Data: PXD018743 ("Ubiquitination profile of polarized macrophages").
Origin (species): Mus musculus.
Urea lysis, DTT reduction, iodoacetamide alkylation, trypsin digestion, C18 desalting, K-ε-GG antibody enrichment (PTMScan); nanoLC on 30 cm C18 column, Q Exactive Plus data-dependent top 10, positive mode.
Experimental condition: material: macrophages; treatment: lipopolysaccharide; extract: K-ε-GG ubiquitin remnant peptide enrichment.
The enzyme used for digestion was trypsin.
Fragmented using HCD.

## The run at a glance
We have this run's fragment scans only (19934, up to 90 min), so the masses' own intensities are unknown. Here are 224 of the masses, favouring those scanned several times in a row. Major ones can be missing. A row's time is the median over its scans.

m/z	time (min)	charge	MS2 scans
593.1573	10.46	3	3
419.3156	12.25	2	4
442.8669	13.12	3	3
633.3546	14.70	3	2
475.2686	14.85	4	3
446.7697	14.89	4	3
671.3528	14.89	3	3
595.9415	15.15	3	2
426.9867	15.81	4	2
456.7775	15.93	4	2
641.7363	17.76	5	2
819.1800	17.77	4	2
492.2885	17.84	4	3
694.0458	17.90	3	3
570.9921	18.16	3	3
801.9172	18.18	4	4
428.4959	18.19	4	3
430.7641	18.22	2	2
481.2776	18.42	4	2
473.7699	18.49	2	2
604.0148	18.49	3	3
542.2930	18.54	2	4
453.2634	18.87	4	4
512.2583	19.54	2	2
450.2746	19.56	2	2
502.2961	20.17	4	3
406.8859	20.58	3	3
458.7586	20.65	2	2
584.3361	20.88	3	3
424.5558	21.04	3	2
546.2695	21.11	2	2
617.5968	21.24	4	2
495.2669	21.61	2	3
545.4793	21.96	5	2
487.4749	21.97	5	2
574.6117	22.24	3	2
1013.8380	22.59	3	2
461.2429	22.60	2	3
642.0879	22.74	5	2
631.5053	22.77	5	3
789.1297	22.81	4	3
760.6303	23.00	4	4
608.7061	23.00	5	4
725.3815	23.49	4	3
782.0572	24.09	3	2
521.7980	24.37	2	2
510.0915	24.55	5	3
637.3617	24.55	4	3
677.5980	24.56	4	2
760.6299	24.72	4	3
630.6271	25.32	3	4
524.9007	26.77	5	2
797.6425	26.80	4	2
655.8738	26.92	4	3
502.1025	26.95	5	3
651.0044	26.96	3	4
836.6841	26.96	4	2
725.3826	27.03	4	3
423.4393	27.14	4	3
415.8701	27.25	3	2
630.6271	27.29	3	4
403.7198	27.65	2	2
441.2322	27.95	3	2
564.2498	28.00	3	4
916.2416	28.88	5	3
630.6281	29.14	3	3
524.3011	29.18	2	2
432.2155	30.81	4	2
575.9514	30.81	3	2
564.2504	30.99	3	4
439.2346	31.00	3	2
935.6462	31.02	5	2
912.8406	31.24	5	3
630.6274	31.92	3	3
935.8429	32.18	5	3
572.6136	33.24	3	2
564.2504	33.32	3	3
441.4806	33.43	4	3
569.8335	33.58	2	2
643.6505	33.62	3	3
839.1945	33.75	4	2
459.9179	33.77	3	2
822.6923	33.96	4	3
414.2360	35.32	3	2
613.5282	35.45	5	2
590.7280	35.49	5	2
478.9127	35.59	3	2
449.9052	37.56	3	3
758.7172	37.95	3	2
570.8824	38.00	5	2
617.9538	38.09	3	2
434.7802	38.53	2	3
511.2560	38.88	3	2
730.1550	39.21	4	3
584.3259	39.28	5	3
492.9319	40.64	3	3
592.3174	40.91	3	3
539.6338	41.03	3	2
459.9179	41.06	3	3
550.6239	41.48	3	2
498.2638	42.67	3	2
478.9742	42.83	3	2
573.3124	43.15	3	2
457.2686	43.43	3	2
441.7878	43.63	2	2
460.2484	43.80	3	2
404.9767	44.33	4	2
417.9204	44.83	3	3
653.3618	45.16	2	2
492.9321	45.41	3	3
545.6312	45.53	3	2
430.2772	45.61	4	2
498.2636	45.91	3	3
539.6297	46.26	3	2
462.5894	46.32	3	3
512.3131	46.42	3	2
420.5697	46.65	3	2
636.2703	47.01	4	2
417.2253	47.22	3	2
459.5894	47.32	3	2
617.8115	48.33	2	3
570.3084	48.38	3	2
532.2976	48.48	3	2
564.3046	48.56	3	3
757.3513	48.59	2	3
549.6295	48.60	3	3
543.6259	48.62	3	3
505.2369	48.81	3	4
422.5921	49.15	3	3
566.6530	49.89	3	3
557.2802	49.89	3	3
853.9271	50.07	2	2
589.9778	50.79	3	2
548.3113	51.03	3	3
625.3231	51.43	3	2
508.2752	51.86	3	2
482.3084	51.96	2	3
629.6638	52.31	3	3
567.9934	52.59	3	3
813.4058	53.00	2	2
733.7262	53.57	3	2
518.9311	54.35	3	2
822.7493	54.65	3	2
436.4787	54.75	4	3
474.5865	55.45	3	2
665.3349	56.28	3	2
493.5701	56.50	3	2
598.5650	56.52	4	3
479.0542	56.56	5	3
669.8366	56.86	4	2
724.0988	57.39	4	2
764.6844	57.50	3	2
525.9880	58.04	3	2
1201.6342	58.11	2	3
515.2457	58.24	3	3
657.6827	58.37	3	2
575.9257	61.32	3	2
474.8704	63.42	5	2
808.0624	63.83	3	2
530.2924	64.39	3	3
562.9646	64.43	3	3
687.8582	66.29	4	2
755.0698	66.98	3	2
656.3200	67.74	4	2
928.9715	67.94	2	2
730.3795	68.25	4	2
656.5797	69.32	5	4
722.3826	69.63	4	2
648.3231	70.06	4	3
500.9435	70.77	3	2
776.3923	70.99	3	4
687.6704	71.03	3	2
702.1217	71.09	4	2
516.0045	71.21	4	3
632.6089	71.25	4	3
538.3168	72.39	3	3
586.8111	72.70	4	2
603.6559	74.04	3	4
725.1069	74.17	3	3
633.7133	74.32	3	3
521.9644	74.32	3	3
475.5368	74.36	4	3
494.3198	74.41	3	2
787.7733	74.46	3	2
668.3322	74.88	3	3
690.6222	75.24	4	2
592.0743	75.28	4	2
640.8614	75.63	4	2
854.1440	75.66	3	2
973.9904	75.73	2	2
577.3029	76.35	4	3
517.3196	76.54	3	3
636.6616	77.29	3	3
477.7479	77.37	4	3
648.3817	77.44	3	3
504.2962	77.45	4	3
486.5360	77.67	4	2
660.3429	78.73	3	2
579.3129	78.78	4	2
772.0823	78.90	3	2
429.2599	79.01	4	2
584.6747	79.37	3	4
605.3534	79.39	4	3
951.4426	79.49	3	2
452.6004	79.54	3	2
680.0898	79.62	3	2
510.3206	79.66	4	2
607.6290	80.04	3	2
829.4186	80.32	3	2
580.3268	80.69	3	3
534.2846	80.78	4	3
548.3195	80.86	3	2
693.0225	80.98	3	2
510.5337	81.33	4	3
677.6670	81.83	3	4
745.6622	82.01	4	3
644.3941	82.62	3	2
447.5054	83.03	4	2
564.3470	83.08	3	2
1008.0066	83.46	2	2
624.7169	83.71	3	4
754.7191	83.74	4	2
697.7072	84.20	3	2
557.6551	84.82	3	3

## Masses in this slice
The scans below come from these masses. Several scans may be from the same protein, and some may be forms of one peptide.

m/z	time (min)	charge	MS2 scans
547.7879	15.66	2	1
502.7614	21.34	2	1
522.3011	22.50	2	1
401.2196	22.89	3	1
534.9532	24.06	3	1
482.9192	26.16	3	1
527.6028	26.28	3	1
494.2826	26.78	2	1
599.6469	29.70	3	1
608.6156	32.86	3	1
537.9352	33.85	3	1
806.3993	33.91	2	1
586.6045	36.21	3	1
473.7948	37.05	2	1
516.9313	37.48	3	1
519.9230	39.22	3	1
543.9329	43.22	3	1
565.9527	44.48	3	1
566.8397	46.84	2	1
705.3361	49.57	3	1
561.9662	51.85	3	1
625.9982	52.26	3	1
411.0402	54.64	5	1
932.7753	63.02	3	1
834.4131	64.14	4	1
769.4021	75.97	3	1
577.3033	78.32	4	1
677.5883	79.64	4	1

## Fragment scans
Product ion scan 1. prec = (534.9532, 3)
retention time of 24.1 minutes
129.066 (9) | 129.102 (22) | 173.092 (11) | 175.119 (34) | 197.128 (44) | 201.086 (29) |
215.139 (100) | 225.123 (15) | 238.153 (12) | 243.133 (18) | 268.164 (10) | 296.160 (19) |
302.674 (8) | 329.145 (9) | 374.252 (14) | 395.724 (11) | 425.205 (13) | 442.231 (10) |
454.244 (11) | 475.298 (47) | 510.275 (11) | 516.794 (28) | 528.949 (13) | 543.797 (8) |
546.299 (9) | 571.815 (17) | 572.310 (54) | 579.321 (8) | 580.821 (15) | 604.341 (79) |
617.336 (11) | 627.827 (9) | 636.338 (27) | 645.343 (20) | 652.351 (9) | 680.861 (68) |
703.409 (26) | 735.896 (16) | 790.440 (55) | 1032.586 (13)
Ions assigned: 173.09 [int. TA], 175.12 [y1], 201.09 [int. AE], 215.14 [a2], 225.12 [b2-H2O], 238.15 [y4++], 243.13 [b2], 296.16 [b3-H2O], 302.67 [y5++], 329.15 [int. AEQ], 374.25 [y3], 395.72 [y7++], 425.21 [b4-H2O], 442.23 [int. LAEQ], 454.24 [y11+++], 475.30 [y4], 516.79 [y8++], 528.95 [prec-H2O+++], 571.82 [y9-H2O++], 572.31 [y9-NH3++], 580.82 [y9++], 604.34 [y5], 636.34 [y10-H2O++], 645.34 [y10++], 680.86 [y11++], 703.41 [y6], 790.44 [y7], 1032.59 [y8]
Ranking:
1. ELAEQK(gg)SVETAKR (99%)
From: AMP deaminase 3 (Ampd3, O08739)

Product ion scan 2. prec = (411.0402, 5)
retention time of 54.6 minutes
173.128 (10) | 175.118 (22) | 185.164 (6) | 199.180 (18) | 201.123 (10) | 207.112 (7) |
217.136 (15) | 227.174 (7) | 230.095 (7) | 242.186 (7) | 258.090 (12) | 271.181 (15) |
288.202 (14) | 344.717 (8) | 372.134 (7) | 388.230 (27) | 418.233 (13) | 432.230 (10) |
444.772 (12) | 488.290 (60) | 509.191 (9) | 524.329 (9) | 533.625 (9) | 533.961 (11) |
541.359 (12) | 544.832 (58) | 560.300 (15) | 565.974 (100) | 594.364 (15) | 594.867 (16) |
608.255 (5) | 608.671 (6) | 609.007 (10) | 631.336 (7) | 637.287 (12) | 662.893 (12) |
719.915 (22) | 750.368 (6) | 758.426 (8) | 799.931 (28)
Ions assigned: no assignments
Ranking: none found

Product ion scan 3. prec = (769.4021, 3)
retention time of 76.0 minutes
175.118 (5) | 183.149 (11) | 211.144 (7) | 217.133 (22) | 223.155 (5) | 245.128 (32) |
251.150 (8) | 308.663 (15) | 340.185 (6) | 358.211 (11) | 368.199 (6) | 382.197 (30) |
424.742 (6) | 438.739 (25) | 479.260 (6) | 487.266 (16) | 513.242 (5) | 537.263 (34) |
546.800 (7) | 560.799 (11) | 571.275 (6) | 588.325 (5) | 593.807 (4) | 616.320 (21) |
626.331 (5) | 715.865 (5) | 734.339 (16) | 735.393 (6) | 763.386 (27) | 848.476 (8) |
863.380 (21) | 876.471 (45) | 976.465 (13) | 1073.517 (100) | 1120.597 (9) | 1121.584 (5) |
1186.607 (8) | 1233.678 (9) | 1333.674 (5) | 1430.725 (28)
Ions assigned: 175.12 [y1], 183.15 [int. IP-CO], 211.14 [int. IP], 217.13 [int. PF-CO], 223.16 [a2], 245.13 [int. PF], 251.15 [b2], 308.66 [b5++], 340.19 [int. PLE], 358.21 [int. FIP], 382.20 [b6++], 438.74 [b7++], 479.26 [b4], 487.27 [b8++], 513.24 [int. IDHF], 537.26 [y8++], 560.80 [b9++], 571.28 [y4], 588.33 [a5], 593.81 [y9++], 616.32 [b5], 715.87 [y11++], 734.34 [y5], 735.39 [a6], 763.39 [b6], 848.48 [a7], 863.38 [y6], 876.47 [b7], 976.47 [y7], 1073.52 [y8], 1120.60 [b9], 1186.61 [y9], 1233.68 [b10], 1333.67 [y10], 1430.73 [y11]
Ranking:
1. HLIDHFIPFLPLEYC(cam)HVR (99%)
From: Torsin-3A (Tor3a, Q9ER38)

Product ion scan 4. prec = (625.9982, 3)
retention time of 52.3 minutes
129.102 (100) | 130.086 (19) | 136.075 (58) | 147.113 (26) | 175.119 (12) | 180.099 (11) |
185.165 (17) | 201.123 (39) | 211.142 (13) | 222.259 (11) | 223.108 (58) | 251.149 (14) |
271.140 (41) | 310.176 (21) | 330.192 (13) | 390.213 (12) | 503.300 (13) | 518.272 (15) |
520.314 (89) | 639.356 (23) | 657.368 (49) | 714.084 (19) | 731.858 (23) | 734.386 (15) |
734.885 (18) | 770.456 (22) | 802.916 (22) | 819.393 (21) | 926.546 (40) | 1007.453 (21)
Ions assigned: 129.10 [y1-H2O], 130.09 [y1-NH3], 136.08 [imm(Y)], 147.11 [y1], 211.14 [int. PL], 251.15 [int. IH], 310.18 [y2], 390.21 [b2], 518.27 [b3], 520.31 [y4], 657.37 [y5], 734.89 [y13-H2O++], 770.46 [y6], 819.39 [b6], 926.55 [y8], 1007.45 [b8]
Ranking:
1. FK(gg)QVSDMGVIHPLYK (99%)
From: Beta-sarcoglycan (Sgcb, P82349)

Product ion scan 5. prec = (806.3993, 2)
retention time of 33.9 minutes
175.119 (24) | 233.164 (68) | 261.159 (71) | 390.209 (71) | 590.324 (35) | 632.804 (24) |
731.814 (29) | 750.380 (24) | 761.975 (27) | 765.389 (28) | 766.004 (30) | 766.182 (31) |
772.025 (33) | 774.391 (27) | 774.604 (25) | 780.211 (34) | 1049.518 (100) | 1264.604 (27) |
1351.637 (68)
Ions assigned: 175.12 [y1], 233.16 [a2], 261.16 [b2], 390.21 [y3], 590.32 [y5], 632.80 [y10++], 1049.52 [y8], 1264.60 [y10], 1351.64 [y11]
Ranking:
1. LFSSQGC(cam)K(gg)SISQR (99%)
From: Torsin-3A (Tor3a, Q9ER38)

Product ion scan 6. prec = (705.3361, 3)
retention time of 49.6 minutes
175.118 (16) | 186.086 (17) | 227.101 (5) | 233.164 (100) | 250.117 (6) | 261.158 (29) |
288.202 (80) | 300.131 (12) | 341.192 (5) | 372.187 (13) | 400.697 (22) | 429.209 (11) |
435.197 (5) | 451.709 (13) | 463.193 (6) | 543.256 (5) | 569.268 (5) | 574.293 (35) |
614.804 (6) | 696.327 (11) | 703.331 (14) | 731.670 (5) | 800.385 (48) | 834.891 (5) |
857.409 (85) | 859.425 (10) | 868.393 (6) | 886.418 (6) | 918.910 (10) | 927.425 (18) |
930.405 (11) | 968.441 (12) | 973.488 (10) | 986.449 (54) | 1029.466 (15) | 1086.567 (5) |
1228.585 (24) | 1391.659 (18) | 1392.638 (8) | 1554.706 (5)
Ions assigned: 175.12 [y1], 186.09 [int. GQ], 227.10 [int. PE], 233.16 [a2], 261.16 [b2], 288.20 [y2], 300.13 [int. GQN], 372.19 [int. K(gg)E], 400.70 [y7++], 429.21 [y8++], 463.19 [int. GQNY], 543.26 [b5-NH3], 569.27 [int. YYK(gg)], 574.29 [y5], 614.80 [y10++], 696.33 [y11++], 703.33 [y6], 800.39 [y7], 834.89 [y13++], 857.41 [y8], 868.39 [b7-H2O], 886.42 [b7], 918.91 [y15-NH3++], 927.43 [y15++], 968.44 [y9-H2O], 986.45 [y9], 1228.59 [y10], 1391.66 [y11], 1554.71 [y12]
Ranking:
1. FLGQNYYK(gg)EGPEGNDIR (99%)
From: AMP deaminase 3 (Ampd3, O08739)

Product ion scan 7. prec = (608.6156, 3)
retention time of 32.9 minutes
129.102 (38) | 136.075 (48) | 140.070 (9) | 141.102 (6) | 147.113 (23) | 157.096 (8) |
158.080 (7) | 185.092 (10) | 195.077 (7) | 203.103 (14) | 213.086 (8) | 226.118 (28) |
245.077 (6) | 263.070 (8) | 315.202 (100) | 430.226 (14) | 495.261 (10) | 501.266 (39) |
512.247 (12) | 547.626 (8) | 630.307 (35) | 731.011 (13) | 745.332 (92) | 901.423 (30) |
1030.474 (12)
Ions assigned: 129.10 [y1-H2O], 136.08 [imm(Y)], 147.11 [y1], 157.10 [int. GV], 203.10 [a2], 213.09 [b2-H2O], 245.08 [int. DE], 315.20 [y3], 430.23 [y4], 501.27 [y5], 512.25 [b4-H2O], 630.31 [y6], 745.33 [y7], 901.42 [y9], 1030.47 [y10]
Ranking:
1. ETGK(gg)YTEGVDEADPAK (99%)
From: Interferon regulatory factor 5 (Irf5, P56477)

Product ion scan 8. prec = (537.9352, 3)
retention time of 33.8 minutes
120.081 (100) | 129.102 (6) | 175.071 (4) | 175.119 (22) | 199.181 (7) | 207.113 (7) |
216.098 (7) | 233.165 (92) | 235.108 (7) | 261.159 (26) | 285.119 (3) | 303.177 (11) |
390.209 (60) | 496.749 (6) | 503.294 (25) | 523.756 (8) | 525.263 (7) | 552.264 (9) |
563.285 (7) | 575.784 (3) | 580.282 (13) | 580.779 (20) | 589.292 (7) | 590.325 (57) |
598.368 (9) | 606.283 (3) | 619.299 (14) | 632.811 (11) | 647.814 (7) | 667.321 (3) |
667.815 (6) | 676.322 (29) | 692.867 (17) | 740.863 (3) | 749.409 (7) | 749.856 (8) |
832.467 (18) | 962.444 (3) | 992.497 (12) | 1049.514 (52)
Same neutral mass as scan 5, in a different charge state and at about the same time. Recurring here: that scan's b2, y1, y3, y5, y8 and y10++.
Ions assigned: 120.08 [imm(F)], 175.07 [int. SS], 175.12 [y1], 207.11 [int. FS-CO], 216.10 [int. SQ], 233.17 [a2], 235.11 [int. FS], 261.16 [b2], 303.18 [y2], 390.21 [y3], 496.75 [y7++], 503.29 [y4], 525.26 [y8++], 563.29 [b5], 580.28 [y9-H2O++], 580.78 [y9-NH3++], 589.29 [y9++], 590.33 [y5], 632.81 [y10++], 667.32 [y11-H2O++], 667.82 [y11-NH3++], 676.32 [y11++], 749.86 [y12++], 832.47 [y6], 992.50 [y7], 1049.51 [y8]
Ranking:
1. LFSSQGC(cam)K(gg)SISQR (99%)
From: Torsin-3A (Tor3a, Q9ER38)

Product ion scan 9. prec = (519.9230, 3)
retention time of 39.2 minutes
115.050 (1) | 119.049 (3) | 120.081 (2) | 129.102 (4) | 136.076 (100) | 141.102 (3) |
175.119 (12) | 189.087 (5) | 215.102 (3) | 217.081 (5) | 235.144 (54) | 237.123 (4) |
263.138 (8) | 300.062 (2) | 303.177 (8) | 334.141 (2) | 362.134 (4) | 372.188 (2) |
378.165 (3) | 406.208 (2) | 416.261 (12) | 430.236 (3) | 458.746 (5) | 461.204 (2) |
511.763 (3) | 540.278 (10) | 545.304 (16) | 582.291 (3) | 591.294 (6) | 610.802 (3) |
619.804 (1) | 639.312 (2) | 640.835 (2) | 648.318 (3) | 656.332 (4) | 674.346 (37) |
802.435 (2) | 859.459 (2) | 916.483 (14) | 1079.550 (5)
Ions assigned: 136.08 [imm(Y)], 175.12 [y1], 189.09 [int. DT-CO], 215.10 [int. VD], 217.08 [int. DT], 235.14 [a2], 263.14 [b2], 303.18 [y2], 372.19 [int. K(gg)E], 378.17 [b3], 406.21 [int. YK(gg)], 416.26 [y3], 458.75 [y6++], 461.20 [b4-H2O], 540.28 [y7++], 545.30 [y4], 582.29 [y8-NH3++], 639.31 [y9-H2O++], 648.32 [y9++], 656.33 [y5-H2O], 674.35 [y5], 916.48 [y6], 1079.55 [y7]
Ranking:
1. YVDTYK(gg)EELQR (99%)
From: Torsin-3A (Tor3a, Q9ER38)

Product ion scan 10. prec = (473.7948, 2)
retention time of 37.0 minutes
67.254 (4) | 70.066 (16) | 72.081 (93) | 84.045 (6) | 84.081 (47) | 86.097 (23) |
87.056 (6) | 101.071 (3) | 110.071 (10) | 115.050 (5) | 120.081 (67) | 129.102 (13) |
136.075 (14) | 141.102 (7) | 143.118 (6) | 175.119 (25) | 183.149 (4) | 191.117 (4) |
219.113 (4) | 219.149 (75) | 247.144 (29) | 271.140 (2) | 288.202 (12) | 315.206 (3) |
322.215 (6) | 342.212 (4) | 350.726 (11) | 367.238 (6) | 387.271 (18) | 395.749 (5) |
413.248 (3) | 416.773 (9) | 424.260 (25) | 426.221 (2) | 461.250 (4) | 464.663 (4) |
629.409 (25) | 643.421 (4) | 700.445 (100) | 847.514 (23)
Ions assigned: 72.08 [imm(V)], 86.10 [imm(L/I)], 120.08 [imm(F)], 175.12 [y1], 191.12 [int. FA-CO], 219.11 [int. FA], 219.15 [a2], 247.14 [b2], 288.20 [y2], 315.21 [y4++], 342.21 [y5-NH3++], 350.73 [y5++], 387.27 [y3], 413.25 [int. AK(gg)V], 424.26 [y6++], 461.25 [int. FAK(gg)], 629.41 [y4], 700.45 [y5], 847.51 [y6]
Ranking:
1. VFAK(gg)VLR (99%)
From: AMP deaminase 3 (Ampd3, O08739) (or a close relative)

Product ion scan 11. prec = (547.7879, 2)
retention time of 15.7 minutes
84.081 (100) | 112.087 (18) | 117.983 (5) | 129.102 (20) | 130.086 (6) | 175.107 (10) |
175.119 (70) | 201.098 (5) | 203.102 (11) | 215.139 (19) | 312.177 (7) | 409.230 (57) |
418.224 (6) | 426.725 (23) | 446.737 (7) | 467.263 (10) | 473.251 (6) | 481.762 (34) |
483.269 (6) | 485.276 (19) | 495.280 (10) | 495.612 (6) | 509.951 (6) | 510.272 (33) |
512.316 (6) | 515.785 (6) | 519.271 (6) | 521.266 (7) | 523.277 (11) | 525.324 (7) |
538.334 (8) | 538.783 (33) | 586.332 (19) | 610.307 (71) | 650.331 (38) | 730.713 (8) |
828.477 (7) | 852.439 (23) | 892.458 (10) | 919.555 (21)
Ions assigned: 112.09 [imm(R-NH3)], 175.12 [y1], 215.14 [a2], 312.18 [y2], 409.23 [y3], 426.73 [y6++], 467.26 [b3-H2O], 483.27 [y7++], 485.28 [b3], 523.28 [y4], 538.78 [prec-H2O++], 610.31 [y5], 852.44 [y6]
Ranking:
1. ELK(gg)SNPHR (99%)
From: AMP deaminase 3 (Ampd3, O08739)

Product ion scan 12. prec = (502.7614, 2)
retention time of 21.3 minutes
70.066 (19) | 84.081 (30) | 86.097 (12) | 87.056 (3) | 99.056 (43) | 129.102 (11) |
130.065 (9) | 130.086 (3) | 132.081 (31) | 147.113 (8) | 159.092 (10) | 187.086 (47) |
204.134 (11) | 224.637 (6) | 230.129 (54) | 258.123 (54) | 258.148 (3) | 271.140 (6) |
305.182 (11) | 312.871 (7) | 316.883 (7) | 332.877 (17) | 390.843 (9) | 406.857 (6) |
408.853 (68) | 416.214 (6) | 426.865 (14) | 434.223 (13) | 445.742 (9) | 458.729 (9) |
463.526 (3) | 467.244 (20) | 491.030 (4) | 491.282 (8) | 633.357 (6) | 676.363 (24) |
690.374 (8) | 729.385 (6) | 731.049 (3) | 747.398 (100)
Ions assigned: 84.08 [imm(K-NH3)], 129.10 [y1-H2O], 130.09 [y1-NH3], 147.11 [y1], 159.09 [imm(W)], 204.13 [y2], 230.13 [a2], 258.12 [b2], 305.18 [y3], 416.21 [y4-H2O], 434.22 [y4], 458.73 [y7-NH3++], 467.24 [y7++], 676.36 [y5], 729.39 [y6-H2O], 747.40 [y6]
Ranking:
1. AWAK(gg)ETGK (99%)
From: Interferon regulatory factor 5 (Irf5, P56477)

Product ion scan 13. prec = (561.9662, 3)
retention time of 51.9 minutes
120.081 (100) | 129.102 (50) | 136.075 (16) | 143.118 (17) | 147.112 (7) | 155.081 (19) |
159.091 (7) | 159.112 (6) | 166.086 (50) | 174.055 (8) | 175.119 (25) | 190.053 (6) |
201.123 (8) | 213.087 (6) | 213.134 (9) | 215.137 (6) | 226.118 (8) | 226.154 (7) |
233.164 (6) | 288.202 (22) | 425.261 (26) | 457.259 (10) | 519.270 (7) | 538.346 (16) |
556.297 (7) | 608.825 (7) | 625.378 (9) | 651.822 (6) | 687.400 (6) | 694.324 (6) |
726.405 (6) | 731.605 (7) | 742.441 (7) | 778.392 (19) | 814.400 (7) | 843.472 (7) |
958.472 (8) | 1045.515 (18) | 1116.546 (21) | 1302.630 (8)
Ions assigned: 159.09 [imm(W)], 175.12 [y1], 213.13 [y3++], 226.15 [b2], 288.20 [y2], 425.26 [y3], 538.35 [y4], 556.30 [prec-NH3+++], 625.38 [y5], 651.82 [y11++], 726.41 [b8], 778.39 [y14++], 958.47 [y7], 1045.52 [y8], 1116.55 [y9], 1302.63 [y11]
Ranking:
1. KPGVSVASDW(diox)SIHLR (90%)
From: Neutral alpha-glucosidase AB (Ganab, Q8BHN3)

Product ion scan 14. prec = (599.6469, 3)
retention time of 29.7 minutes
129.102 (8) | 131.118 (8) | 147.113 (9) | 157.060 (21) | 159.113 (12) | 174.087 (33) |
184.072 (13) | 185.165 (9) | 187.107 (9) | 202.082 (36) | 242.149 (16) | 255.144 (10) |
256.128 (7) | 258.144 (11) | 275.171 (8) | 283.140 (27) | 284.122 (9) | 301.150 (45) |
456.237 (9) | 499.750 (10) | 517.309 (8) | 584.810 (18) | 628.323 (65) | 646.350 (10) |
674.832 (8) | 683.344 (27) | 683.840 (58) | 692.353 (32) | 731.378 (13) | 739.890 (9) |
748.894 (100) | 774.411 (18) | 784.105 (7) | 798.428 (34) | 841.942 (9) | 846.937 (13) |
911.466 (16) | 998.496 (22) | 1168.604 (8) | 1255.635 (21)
Ions assigned: 129.10 [y1-H2O], 147.11 [y1], 159.11 [int. SV-CO], 174.09 [a2], 184.07 [b2-H2O], 187.11 [int. SV], 202.08 [b2], 242.15 [int. LQ], 258.14 [y2-NH3], 275.17 [y2], 283.14 [b3-H2O], 284.12 [b3-NH3], 301.15 [b3], 456.24 [y6++], 499.75 [y7++], 517.31 [y3], 584.81 [y9++], 628.32 [y10++], 646.35 [y4], 683.34 [y11-H2O++], 683.84 [y11-NH3++], 692.35 [y11++], 739.89 [y12-H2O++], 748.89 [y12++], 774.41 [y5], 798.43 [y13++], 841.94 [y14++], 911.47 [y6], 998.50 [y7], 1168.60 [y9], 1255.64 [y10]
Ranking:
1. NSVLQSGLSHQEK(gg)QK (99%)
From: AMP deaminase 3 (Ampd3, O08739)

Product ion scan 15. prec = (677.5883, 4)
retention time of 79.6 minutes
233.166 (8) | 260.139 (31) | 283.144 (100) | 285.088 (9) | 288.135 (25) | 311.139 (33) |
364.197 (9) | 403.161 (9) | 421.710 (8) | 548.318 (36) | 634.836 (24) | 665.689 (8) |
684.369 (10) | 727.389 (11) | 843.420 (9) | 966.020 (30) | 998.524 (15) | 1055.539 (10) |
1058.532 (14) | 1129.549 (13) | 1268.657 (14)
Ions assigned: 260.14 [int. TW-CO], 283.14 [a2], 288.14 [int. TW], 311.14 [b2], 403.16 [int. TWD], 634.84 [y11++], 665.69 [y17+++], 684.37 [y6], 727.39 [int. PTRFPQ], 1055.54 [y18++], 1058.53 [y9], 1268.66 [y11]
Ranking:
1. YFTWDPTRFPQPLNM(ox)LEHLASK (90%)
From: Neutral alpha-glucosidase AB (Ganab, Q8BHN3)

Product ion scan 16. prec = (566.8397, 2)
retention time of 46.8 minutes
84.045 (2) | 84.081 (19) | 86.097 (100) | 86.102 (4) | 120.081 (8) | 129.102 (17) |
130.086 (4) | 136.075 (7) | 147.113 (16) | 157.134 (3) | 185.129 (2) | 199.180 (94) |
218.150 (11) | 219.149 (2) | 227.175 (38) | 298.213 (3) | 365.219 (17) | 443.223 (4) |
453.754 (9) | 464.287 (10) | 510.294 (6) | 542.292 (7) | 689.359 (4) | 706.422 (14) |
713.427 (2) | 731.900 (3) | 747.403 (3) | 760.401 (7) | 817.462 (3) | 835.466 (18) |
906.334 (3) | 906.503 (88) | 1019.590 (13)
Ions assigned: 84.05 [imm(E-H2O)], 84.08 [imm(K-NH3)], 86.10 [imm(L/I)], 120.08 [imm(F)], 129.10 [y1-H2O], 130.09 [y1-NH3], 147.11 [y1], 157.13 [int. LA-CO], 185.13 [int. LA], 199.18 [a2], 218.15 [y2], 227.18 [b2], 298.21 [b3], 365.22 [y3], 443.22 [int. AEK(gg)], 453.75 [y7++], 464.29 [y4], 510.29 [y8++], 542.29 [int. AEK(gg)V], 706.42 [y5], 817.46 [y6-H2O], 835.47 [y6], 906.50 [y7], 1019.59 [y8]
Ranking:
1. LLAEK(gg)VFAK (99%)
From: AMP deaminase 3 (Ampd3, O08739)

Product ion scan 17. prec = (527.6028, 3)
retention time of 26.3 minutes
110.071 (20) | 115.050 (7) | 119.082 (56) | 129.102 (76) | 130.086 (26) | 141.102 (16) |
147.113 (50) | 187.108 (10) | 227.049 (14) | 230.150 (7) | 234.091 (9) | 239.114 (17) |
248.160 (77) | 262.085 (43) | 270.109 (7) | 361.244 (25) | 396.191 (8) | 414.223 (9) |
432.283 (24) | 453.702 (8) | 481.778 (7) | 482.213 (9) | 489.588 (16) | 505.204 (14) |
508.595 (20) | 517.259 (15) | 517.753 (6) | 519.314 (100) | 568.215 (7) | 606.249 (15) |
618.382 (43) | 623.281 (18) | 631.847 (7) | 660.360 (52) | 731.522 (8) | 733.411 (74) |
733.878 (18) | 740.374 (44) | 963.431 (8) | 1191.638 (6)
Ions assigned: 129.10 [y1-H2O], 130.09 [y1-NH3], 147.11 [y1], 187.11 [int. VS], 230.15 [y2-H2O], 234.09 [a2], 248.16 [y2], 262.09 [b2], 361.24 [y3], 432.28 [y4], 482.21 [b7++], 505.20 [b4], 519.31 [y5], 606.25 [b5], 618.38 [y6], 660.36 [y11++], 733.41 [y7], 740.37 [y12++], 963.43 [b7], 1191.64 [y10]
Ranking:
1. TC(cam)KDTK(gg)DVSALTK (90%)
2. TC(cam)K(gg)DTKDVSALTK (5%)
The fragments leave the site open.
From: RNA-binding protein PNO1 (Pno1, Q9CPS7)

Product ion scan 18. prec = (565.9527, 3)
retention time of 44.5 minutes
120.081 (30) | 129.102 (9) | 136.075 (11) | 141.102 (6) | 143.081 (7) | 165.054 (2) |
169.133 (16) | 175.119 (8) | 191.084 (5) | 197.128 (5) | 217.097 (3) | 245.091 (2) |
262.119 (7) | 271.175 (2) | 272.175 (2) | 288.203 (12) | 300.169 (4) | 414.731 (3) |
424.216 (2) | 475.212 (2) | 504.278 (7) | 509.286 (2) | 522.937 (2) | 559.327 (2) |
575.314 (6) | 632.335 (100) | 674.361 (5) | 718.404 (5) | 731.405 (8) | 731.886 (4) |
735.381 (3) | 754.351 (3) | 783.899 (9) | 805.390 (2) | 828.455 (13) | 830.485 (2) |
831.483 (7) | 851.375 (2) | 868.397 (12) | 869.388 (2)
Ions assigned: 120.08 [imm(F)], 136.08 [imm(Y)], 169.13 [int. PV-CO], 175.12 [y1], 197.13 [int. PV], 245.09 [b2-NH3], 262.12 [b2], 271.18 [y2-NH3], 288.20 [y2], 414.73 [y8++], 504.28 [y4], 575.31 [y5], 632.34 [y6], 674.36 [y11++], 731.41 [y7], 754.35 [b5], 828.46 [y8], 851.38 [b6-NH3], 868.40 [b6]
Ranking:
1. FNSK(gg)YNPVGASELR (99%)
From: AMP deaminase 3 (Ampd3, O08739)

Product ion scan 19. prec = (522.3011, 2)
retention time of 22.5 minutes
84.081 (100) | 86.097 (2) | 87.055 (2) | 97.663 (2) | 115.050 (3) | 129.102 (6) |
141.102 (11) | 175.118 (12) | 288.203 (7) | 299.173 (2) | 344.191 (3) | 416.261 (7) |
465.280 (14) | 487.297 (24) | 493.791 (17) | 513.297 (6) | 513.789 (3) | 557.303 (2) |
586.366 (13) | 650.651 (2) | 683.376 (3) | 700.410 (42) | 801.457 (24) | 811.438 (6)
Ions assigned: 86.10 [imm(L/I)], 87.06 [imm(N)], 175.12 [y1], 288.20 [y2], 299.17 [int. VAQ], 344.19 [b2], 416.26 [y3], 487.30 [y4], 513.30 [prec-H2O++], 513.79 [prec-NH3++], 557.30 [b4], 586.37 [y5], 683.38 [y6-NH3], 700.41 [y6], 801.46 [y7]
Ranking:
1. K(gg)TNVAQIR (99%)
From: AMP deaminase 3 (Ampd3, O08739)

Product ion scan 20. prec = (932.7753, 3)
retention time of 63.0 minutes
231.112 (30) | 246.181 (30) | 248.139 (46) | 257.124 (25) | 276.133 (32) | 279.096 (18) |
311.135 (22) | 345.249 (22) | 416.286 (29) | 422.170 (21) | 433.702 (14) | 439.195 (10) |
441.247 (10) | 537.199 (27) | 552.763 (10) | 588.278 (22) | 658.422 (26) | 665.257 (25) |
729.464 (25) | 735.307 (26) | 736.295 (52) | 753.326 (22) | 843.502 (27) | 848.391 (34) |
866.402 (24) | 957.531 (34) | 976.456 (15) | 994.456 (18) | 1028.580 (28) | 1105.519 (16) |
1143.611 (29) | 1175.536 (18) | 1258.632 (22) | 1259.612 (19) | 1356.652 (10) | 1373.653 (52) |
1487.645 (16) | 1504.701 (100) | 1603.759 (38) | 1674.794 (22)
Ions assigned: 246.18 [y2], 248.14 [a2], 257.12 [int. QQ], 276.13 [b2], 279.10 [int. YD], 311.14 [int. FY], 345.25 [y3], 416.29 [y4], 422.17 [b3-NH3], 439.20 [b3], 441.25 [int. QALQ], 537.20 [b4-NH3], 658.42 [y5], 665.26 [b5-NH3], 729.46 [y6], 735.31 [b6-H2O], 736.30 [b6-NH3], 753.33 [b6], 843.50 [y7], 848.39 [b7-H2O], 866.40 [b7], 976.46 [b8-H2O], 994.46 [b8], 1028.58 [y9], 1143.61 [y10], 1175.54 [b10-H2O], 1258.63 [y11], 1373.65 [y12], 1504.70 [y13], 1603.76 [y14], 1674.79 [y15]
Ranking:
1. QFYDQALQQAVMDDDANNAK(gg)AVVK (99%)
From: CD81 antigen (Cd81, P35762)

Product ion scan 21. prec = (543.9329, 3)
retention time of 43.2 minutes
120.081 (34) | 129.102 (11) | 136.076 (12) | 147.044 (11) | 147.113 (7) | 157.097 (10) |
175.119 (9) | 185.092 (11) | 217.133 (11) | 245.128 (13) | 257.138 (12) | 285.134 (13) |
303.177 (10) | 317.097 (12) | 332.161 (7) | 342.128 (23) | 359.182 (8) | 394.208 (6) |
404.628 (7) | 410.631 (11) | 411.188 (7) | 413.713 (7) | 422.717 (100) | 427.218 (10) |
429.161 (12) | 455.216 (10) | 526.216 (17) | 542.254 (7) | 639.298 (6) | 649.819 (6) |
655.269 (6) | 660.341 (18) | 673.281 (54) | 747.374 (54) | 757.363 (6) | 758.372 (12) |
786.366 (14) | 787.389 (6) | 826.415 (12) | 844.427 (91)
Ions assigned: 120.08 [imm(F)], 157.10 [int. PS-CO], 175.12 [y1], 185.09 [int. PS], 217.13 [a2], 245.13 [b2], 303.18 [y2], 332.16 [b3], 342.13 [int. PED], 411.19 [int. PSPE], 413.71 [y6-H2O++], 422.72 [y6++], 429.16 [int. SPED], 455.22 [int. PEDI], 526.22 [int. PSPED], 542.25 [int. PSDK(gg)], 639.30 [int. PSPEDI], 649.82 [y10++], 655.27 [b6-H2O], 660.34 [y4], 673.28 [b6], 747.37 [y5], 758.37 [a7], 786.37 [b7], 826.42 [y6-H2O], 844.43 [y6]
Ranking:
1. FPSPEDIPSDK(gg)QR (99%)
From: Interferon regulatory factor 5 (Irf5, P56477)

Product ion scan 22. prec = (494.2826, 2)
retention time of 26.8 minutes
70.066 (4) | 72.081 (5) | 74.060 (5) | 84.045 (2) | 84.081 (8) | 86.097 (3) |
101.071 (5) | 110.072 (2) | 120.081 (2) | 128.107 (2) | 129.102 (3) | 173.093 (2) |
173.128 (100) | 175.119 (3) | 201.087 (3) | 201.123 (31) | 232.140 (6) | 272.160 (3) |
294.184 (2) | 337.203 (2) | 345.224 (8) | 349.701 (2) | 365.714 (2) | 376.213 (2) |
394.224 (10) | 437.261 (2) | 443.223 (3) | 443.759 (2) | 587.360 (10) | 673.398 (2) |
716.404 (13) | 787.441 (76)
Ions assigned: 72.08 [imm(V)], 74.06 [a1], 84.05 [imm(E-H2O)], 86.10 [imm(L/I)], 173.09 [int. AE-CO], 173.13 [a2], 175.12 [y1], 201.09 [int. AE], 201.12 [b2], 232.14 [y2], 272.16 [b3], 294.18 [y4++], 345.22 [y3], 349.70 [y5-H2O++], 394.22 [y6++], 443.22 [int. AEK(gg)], 443.76 [y7++], 587.36 [y4], 716.40 [y5], 787.44 [y6]
Ranking:
1. TVAEK(gg)LGR (99%)
From: AMP deaminase 3 (Ampd3, O08739)

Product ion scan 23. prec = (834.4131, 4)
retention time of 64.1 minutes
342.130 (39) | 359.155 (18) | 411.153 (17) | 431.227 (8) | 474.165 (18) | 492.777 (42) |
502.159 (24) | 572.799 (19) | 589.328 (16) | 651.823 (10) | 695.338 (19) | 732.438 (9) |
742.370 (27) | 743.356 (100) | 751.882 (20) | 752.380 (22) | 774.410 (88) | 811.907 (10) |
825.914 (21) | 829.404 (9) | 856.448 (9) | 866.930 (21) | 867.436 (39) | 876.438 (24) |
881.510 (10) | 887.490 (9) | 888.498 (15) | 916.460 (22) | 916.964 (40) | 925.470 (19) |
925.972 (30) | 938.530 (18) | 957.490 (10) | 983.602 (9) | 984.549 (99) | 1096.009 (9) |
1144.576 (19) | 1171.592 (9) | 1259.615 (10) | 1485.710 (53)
Ions assigned: 342.13 [int. PED], 492.78 [y8++], 502.16 [int. PEDC(cam)], 572.80 [y9++], 589.33 [y4], 651.82 [b11++], 695.34 [b12++], 742.37 [b6], 743.36 [y12++], 751.88 [b13++], 752.38 [b13++ isotope], 774.41 [y6], 829.40 [b7], 866.93 [b15-H2O++], 867.44 [b15-NH3++], 887.49 [y7], 916.46 [b16-H2O++], 916.96 [b16-NH3++], 925.47 [b16++], 925.97 [b16++ isotope], 957.49 [b8], 984.55 [y8], 1144.58 [y9], 1171.59 [b10], 1259.62 [y10], 1485.71 [y12]
Ranking:
1. VLREEDSKDVMSLFTVPEDC(cam)PIGQK(gg)EAK (99%)
From: AMP deaminase 3 (Ampd3, O08739)

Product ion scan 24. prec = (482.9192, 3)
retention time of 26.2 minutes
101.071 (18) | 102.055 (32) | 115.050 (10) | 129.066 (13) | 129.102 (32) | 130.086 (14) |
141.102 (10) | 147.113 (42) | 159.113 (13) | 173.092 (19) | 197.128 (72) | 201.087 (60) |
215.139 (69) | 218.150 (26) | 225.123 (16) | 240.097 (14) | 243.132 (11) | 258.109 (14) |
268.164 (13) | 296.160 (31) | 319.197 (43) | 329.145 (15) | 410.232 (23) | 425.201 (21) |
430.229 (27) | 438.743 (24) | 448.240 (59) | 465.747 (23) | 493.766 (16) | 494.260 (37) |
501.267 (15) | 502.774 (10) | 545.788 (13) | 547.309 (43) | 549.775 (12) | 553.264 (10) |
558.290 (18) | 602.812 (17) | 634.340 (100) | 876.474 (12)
Against scan 1, the neutral mass is about 156.10 Da lighter. Recurring here: scan 1's b2. Moved by the same mass: that scan's y3 to 218.15 (y2 here), y4 to 319.20 (y3 here), y5 to 448.24 (y4 here), y6 to 547.31 (y5 here), y7 to 634.34 (y6 here).
Ions assigned: 101.07 [imm(Q)], 102.06 [a1], 129.10 [y1-H2O], 130.09 [y1-NH3], 147.11 [y1], 173.09 [int. TA], 201.09 [int. AE], 215.14 [a2], 218.15 [y2], 225.12 [b2-H2O], 240.10 [int. EQ-H2O], 243.13 [b2], 258.11 [int. EQ], 296.16 [b3-H2O], 319.20 [y3], 329.15 [int. AEQ], 425.20 [b4-H2O], 430.23 [y4-H2O], 438.74 [y7++], 448.24 [y4], 493.77 [y8-H2O++], 494.26 [y8-NH3++], 502.77 [y8++], 547.31 [y5], 553.26 [b5-H2O], 558.29 [y9-H2O++], 602.81 [y10++], 634.34 [y6], 876.47 [y7]
Ranking:
1. ELAEQK(gg)SVETAK (99%)
From: AMP deaminase 3 (Ampd3, O08739)

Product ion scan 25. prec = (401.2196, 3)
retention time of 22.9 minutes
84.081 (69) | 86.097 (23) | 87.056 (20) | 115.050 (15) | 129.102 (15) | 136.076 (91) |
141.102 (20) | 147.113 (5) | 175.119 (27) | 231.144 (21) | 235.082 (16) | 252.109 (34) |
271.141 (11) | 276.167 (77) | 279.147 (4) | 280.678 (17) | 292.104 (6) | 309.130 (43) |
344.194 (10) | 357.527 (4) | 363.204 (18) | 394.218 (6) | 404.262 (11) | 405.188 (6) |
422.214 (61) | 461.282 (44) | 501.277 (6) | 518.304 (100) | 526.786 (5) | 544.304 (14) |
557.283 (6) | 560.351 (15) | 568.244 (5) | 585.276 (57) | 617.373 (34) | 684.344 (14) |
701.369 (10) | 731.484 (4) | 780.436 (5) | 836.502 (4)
Ions assigned: 86.10 [imm(L/I)], 87.06 [a1], 136.08 [imm(Y)], 175.12 [y1], 235.08 [b2-NH3], 252.11 [b2], 276.17 [y2], 292.10 [b3-NH3], 309.13 [b3], 344.19 [int. K(gg)T], 363.20 [y8+++], 394.22 [a4], 405.19 [b4-NH3], 422.21 [b4], 501.28 [y3-NH3], 518.30 [y3], 544.30 [y8++], 557.28 [a5], 585.28 [b5], 617.37 [y4], 684.34 [b6], 780.44 [y5]
Ranking:
1. NHGLYVK(gg)TR (99%)
From: Neutral alpha-glucosidase AB (Ganab, Q8BHN3)

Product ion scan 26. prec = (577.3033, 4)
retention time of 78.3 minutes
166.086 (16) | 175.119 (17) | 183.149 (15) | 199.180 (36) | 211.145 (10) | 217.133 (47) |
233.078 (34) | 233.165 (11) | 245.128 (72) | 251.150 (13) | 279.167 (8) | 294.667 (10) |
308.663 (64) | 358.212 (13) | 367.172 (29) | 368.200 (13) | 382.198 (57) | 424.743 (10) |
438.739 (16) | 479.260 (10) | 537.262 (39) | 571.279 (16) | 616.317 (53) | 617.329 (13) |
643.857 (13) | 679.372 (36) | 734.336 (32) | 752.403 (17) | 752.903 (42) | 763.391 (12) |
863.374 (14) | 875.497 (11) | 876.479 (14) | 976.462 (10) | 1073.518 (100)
The same neutral mass as scan 3, in a different charge state, but 2 min later. Shared peaks include that scan's b7++, y1, y4, y5, y6, y7, y8 and y8++.
Ions assigned: 175.12 [y1], 183.15 [int. IP-CO], 211.15 [int. IP], 217.13 [int. PF-CO], 245.13 [int. PF], 251.15 [b2], 308.66 [b5++], 358.21 [int. FIP], 382.20 [b6++], 438.74 [b7++], 479.26 [b4], 537.26 [y8++], 571.28 [y4], 616.32 [b5], 734.34 [y5], 763.39 [b6], 863.37 [y6], 876.48 [b7], 976.46 [y7], 1073.52 [y8]
Ranking:
1. HLIDHFIPFLPLEYC(cam)HVR (99%)
From: Torsin-3A (Tor3a, Q9ER38)

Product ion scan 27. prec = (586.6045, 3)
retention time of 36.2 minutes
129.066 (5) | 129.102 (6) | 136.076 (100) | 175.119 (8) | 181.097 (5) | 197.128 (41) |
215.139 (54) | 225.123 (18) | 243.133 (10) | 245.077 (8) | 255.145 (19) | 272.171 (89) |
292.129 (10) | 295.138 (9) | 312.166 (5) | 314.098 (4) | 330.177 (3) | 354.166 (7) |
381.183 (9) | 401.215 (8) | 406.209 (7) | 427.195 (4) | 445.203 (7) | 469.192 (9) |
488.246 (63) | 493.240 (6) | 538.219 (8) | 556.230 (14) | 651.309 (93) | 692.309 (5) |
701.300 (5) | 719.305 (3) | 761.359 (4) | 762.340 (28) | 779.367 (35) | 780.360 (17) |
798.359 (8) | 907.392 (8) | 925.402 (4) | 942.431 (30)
Ions assigned: 136.08 [imm(Y)], 175.12 [y1], 215.14 [a2], 225.12 [b2-H2O], 243.13 [b2], 245.08 [int. ED], 255.15 [y2-NH3], 272.17 [y2], 292.13 [int. YQ], 312.17 [int. SK(gg)-H2O], 330.18 [int. SK(gg)], 354.17 [b3-H2O], 381.18 [y6-H2O++], 401.22 [y3], 406.21 [int. K(gg)Y], 427.20 [int. DSK(gg)-H2O], 445.20 [int. DSK(gg)], 469.19 [b4-H2O], 488.25 [y4], 493.24 [int. SK(gg)Y], 556.23 [b5-H2O], 651.31 [y5], 761.36 [y6-H2O], 762.34 [y6-NH3], 779.37 [y6], 798.36 [b6-H2O], 925.40 [y7-NH3], 942.43 [y7]
Ranking:
1. ELEDSK(gg)YQYSEPR (99%)
From: AMP deaminase 3 (Ampd3, O08739)

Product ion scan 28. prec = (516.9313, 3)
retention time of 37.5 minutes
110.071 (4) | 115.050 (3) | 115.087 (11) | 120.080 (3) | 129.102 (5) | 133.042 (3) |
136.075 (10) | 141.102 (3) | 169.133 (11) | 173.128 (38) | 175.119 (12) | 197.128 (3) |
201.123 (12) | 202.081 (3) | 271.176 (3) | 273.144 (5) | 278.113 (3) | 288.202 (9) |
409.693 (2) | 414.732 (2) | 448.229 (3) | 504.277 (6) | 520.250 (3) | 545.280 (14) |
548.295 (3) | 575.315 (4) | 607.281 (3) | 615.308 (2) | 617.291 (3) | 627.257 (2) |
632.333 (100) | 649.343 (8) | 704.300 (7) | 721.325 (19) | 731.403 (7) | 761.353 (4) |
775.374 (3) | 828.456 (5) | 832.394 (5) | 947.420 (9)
Compared with scan 18, this peptide measures about 147.06 Da lighter. Recurring here: that scan's y1, y2, y4, y5, y6, y7, y8 and y8++. Moved by the same mass: scan 18's b5 to 607.28 (b4 here), b6 to 721.33 (b5 here).
Ions assigned: 136.08 [imm(Y)], 169.13 [int. PV-CO], 175.12 [y1], 197.13 [int. PV], 202.08 [b2], 271.18 [y2-NH3], 278.11 [int. YN], 288.20 [y2], 409.69 [b6++], 414.73 [y8++], 504.28 [y4], 520.25 [int. K(gg)YN], 575.32 [y5], 607.28 [b4], 615.31 [y6-NH3], 632.33 [y6], 704.30 [b5-NH3], 721.33 [b5], 731.40 [y7], 828.46 [y8]
Ranking:
1. NSK(gg)YNPVGASELR (99%)
From: AMP deaminase 3 (Ampd3, O08739)

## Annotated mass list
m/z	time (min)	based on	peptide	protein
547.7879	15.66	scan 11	ELK(gg)SNPHR	Ampd3
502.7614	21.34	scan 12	AWAK(gg)ETGK	Irf5
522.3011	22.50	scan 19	K(gg)TNVAQIR	Ampd3
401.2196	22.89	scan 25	NHGLYVK(gg)TR	Ganab
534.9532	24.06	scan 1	ELAEQK(gg)SVETAKR	Ampd3
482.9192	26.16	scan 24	ELAEQK(gg)SVETAK	Ampd3
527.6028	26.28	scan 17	TC(cam)KDTK(gg)DVSALTK (site uncertain)	Pno1
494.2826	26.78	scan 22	TVAEK(gg)LGR	Ampd3
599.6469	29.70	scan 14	NSVLQSGLSHQEK(gg)QK	Ampd3
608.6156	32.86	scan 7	ETGK(gg)YTEGVDEADPAK	Irf5
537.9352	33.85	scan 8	LFSSQGC(cam)K(gg)SISQR	Tor3a
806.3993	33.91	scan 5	LFSSQGC(cam)K(gg)SISQR	Tor3a
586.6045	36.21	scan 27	ELEDSK(gg)YQYSEPR	Ampd3
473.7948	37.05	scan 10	VFAK(gg)VLR	Ampd3 (or a close relative)
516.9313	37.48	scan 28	NSK(gg)YNPVGASELR	Ampd3
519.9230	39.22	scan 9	YVDTYK(gg)EELQR	Tor3a
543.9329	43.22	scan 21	FPSPEDIPSDK(gg)QR	Irf5
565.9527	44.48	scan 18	FNSK(gg)YNPVGASELR	Ampd3
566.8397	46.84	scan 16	LLAEK(gg)VFAK	Ampd3
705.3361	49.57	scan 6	FLGQNYYK(gg)EGPEGNDIR	Ampd3
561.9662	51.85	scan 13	KPGVSVASDW(diox)SIHLR	Ganab
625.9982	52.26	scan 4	FK(gg)QVSDMGVIHPLYK	Sgcb
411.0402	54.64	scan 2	unknown	-
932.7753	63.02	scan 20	QFYDQALQQAVMDDDANNAK(gg)AVVK	Cd81
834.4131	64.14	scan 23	VLREEDSKDVMSLFTVPEDC(cam)PIGQK(gg)EAK	Ampd3
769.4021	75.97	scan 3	HLIDHFIPFLPLEYC(cam)HVR	Tor3a
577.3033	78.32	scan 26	HLIDHFIPFLPLEYC(cam)HVR	Tor3a
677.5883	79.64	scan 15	YFTWDPTRFPQPLNM(ox)LEHLASK	Ganab

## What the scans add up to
- Scans 1, 6, 10, 11, 14, 16, 18, 19, 22, 23, 24, 27 and 28: 13 peptides of AMP deaminase 3 (Ampd3, O08739). These scans cover residues 19-55, 62-74, 298-305, 343-350, 388-401, 426-438 and 698-737 of its 766 residues. 1 of the peptides could also come from a close relative.
- Scans 3, 5, 8, 9 and 26: 3 peptides of Torsin-3A (Tor3a, Q9ER38). These scans cover residues 196-206, 315-332 and 367-379 of its 385 residues.
- Scans 7, 12 and 21: 3 peptides of Interferon regulatory factor 5 (Irf5, P56477). These scans cover residues 66-85 and 298-310 of its 497 residues.
- Scans 13, 15 and 25: 3 peptides of Neutral alpha-glucosidase AB (Ganab, Q8BHN3). These scans cover residues 438-459, 485-493 and 930-944 of its 944 residues.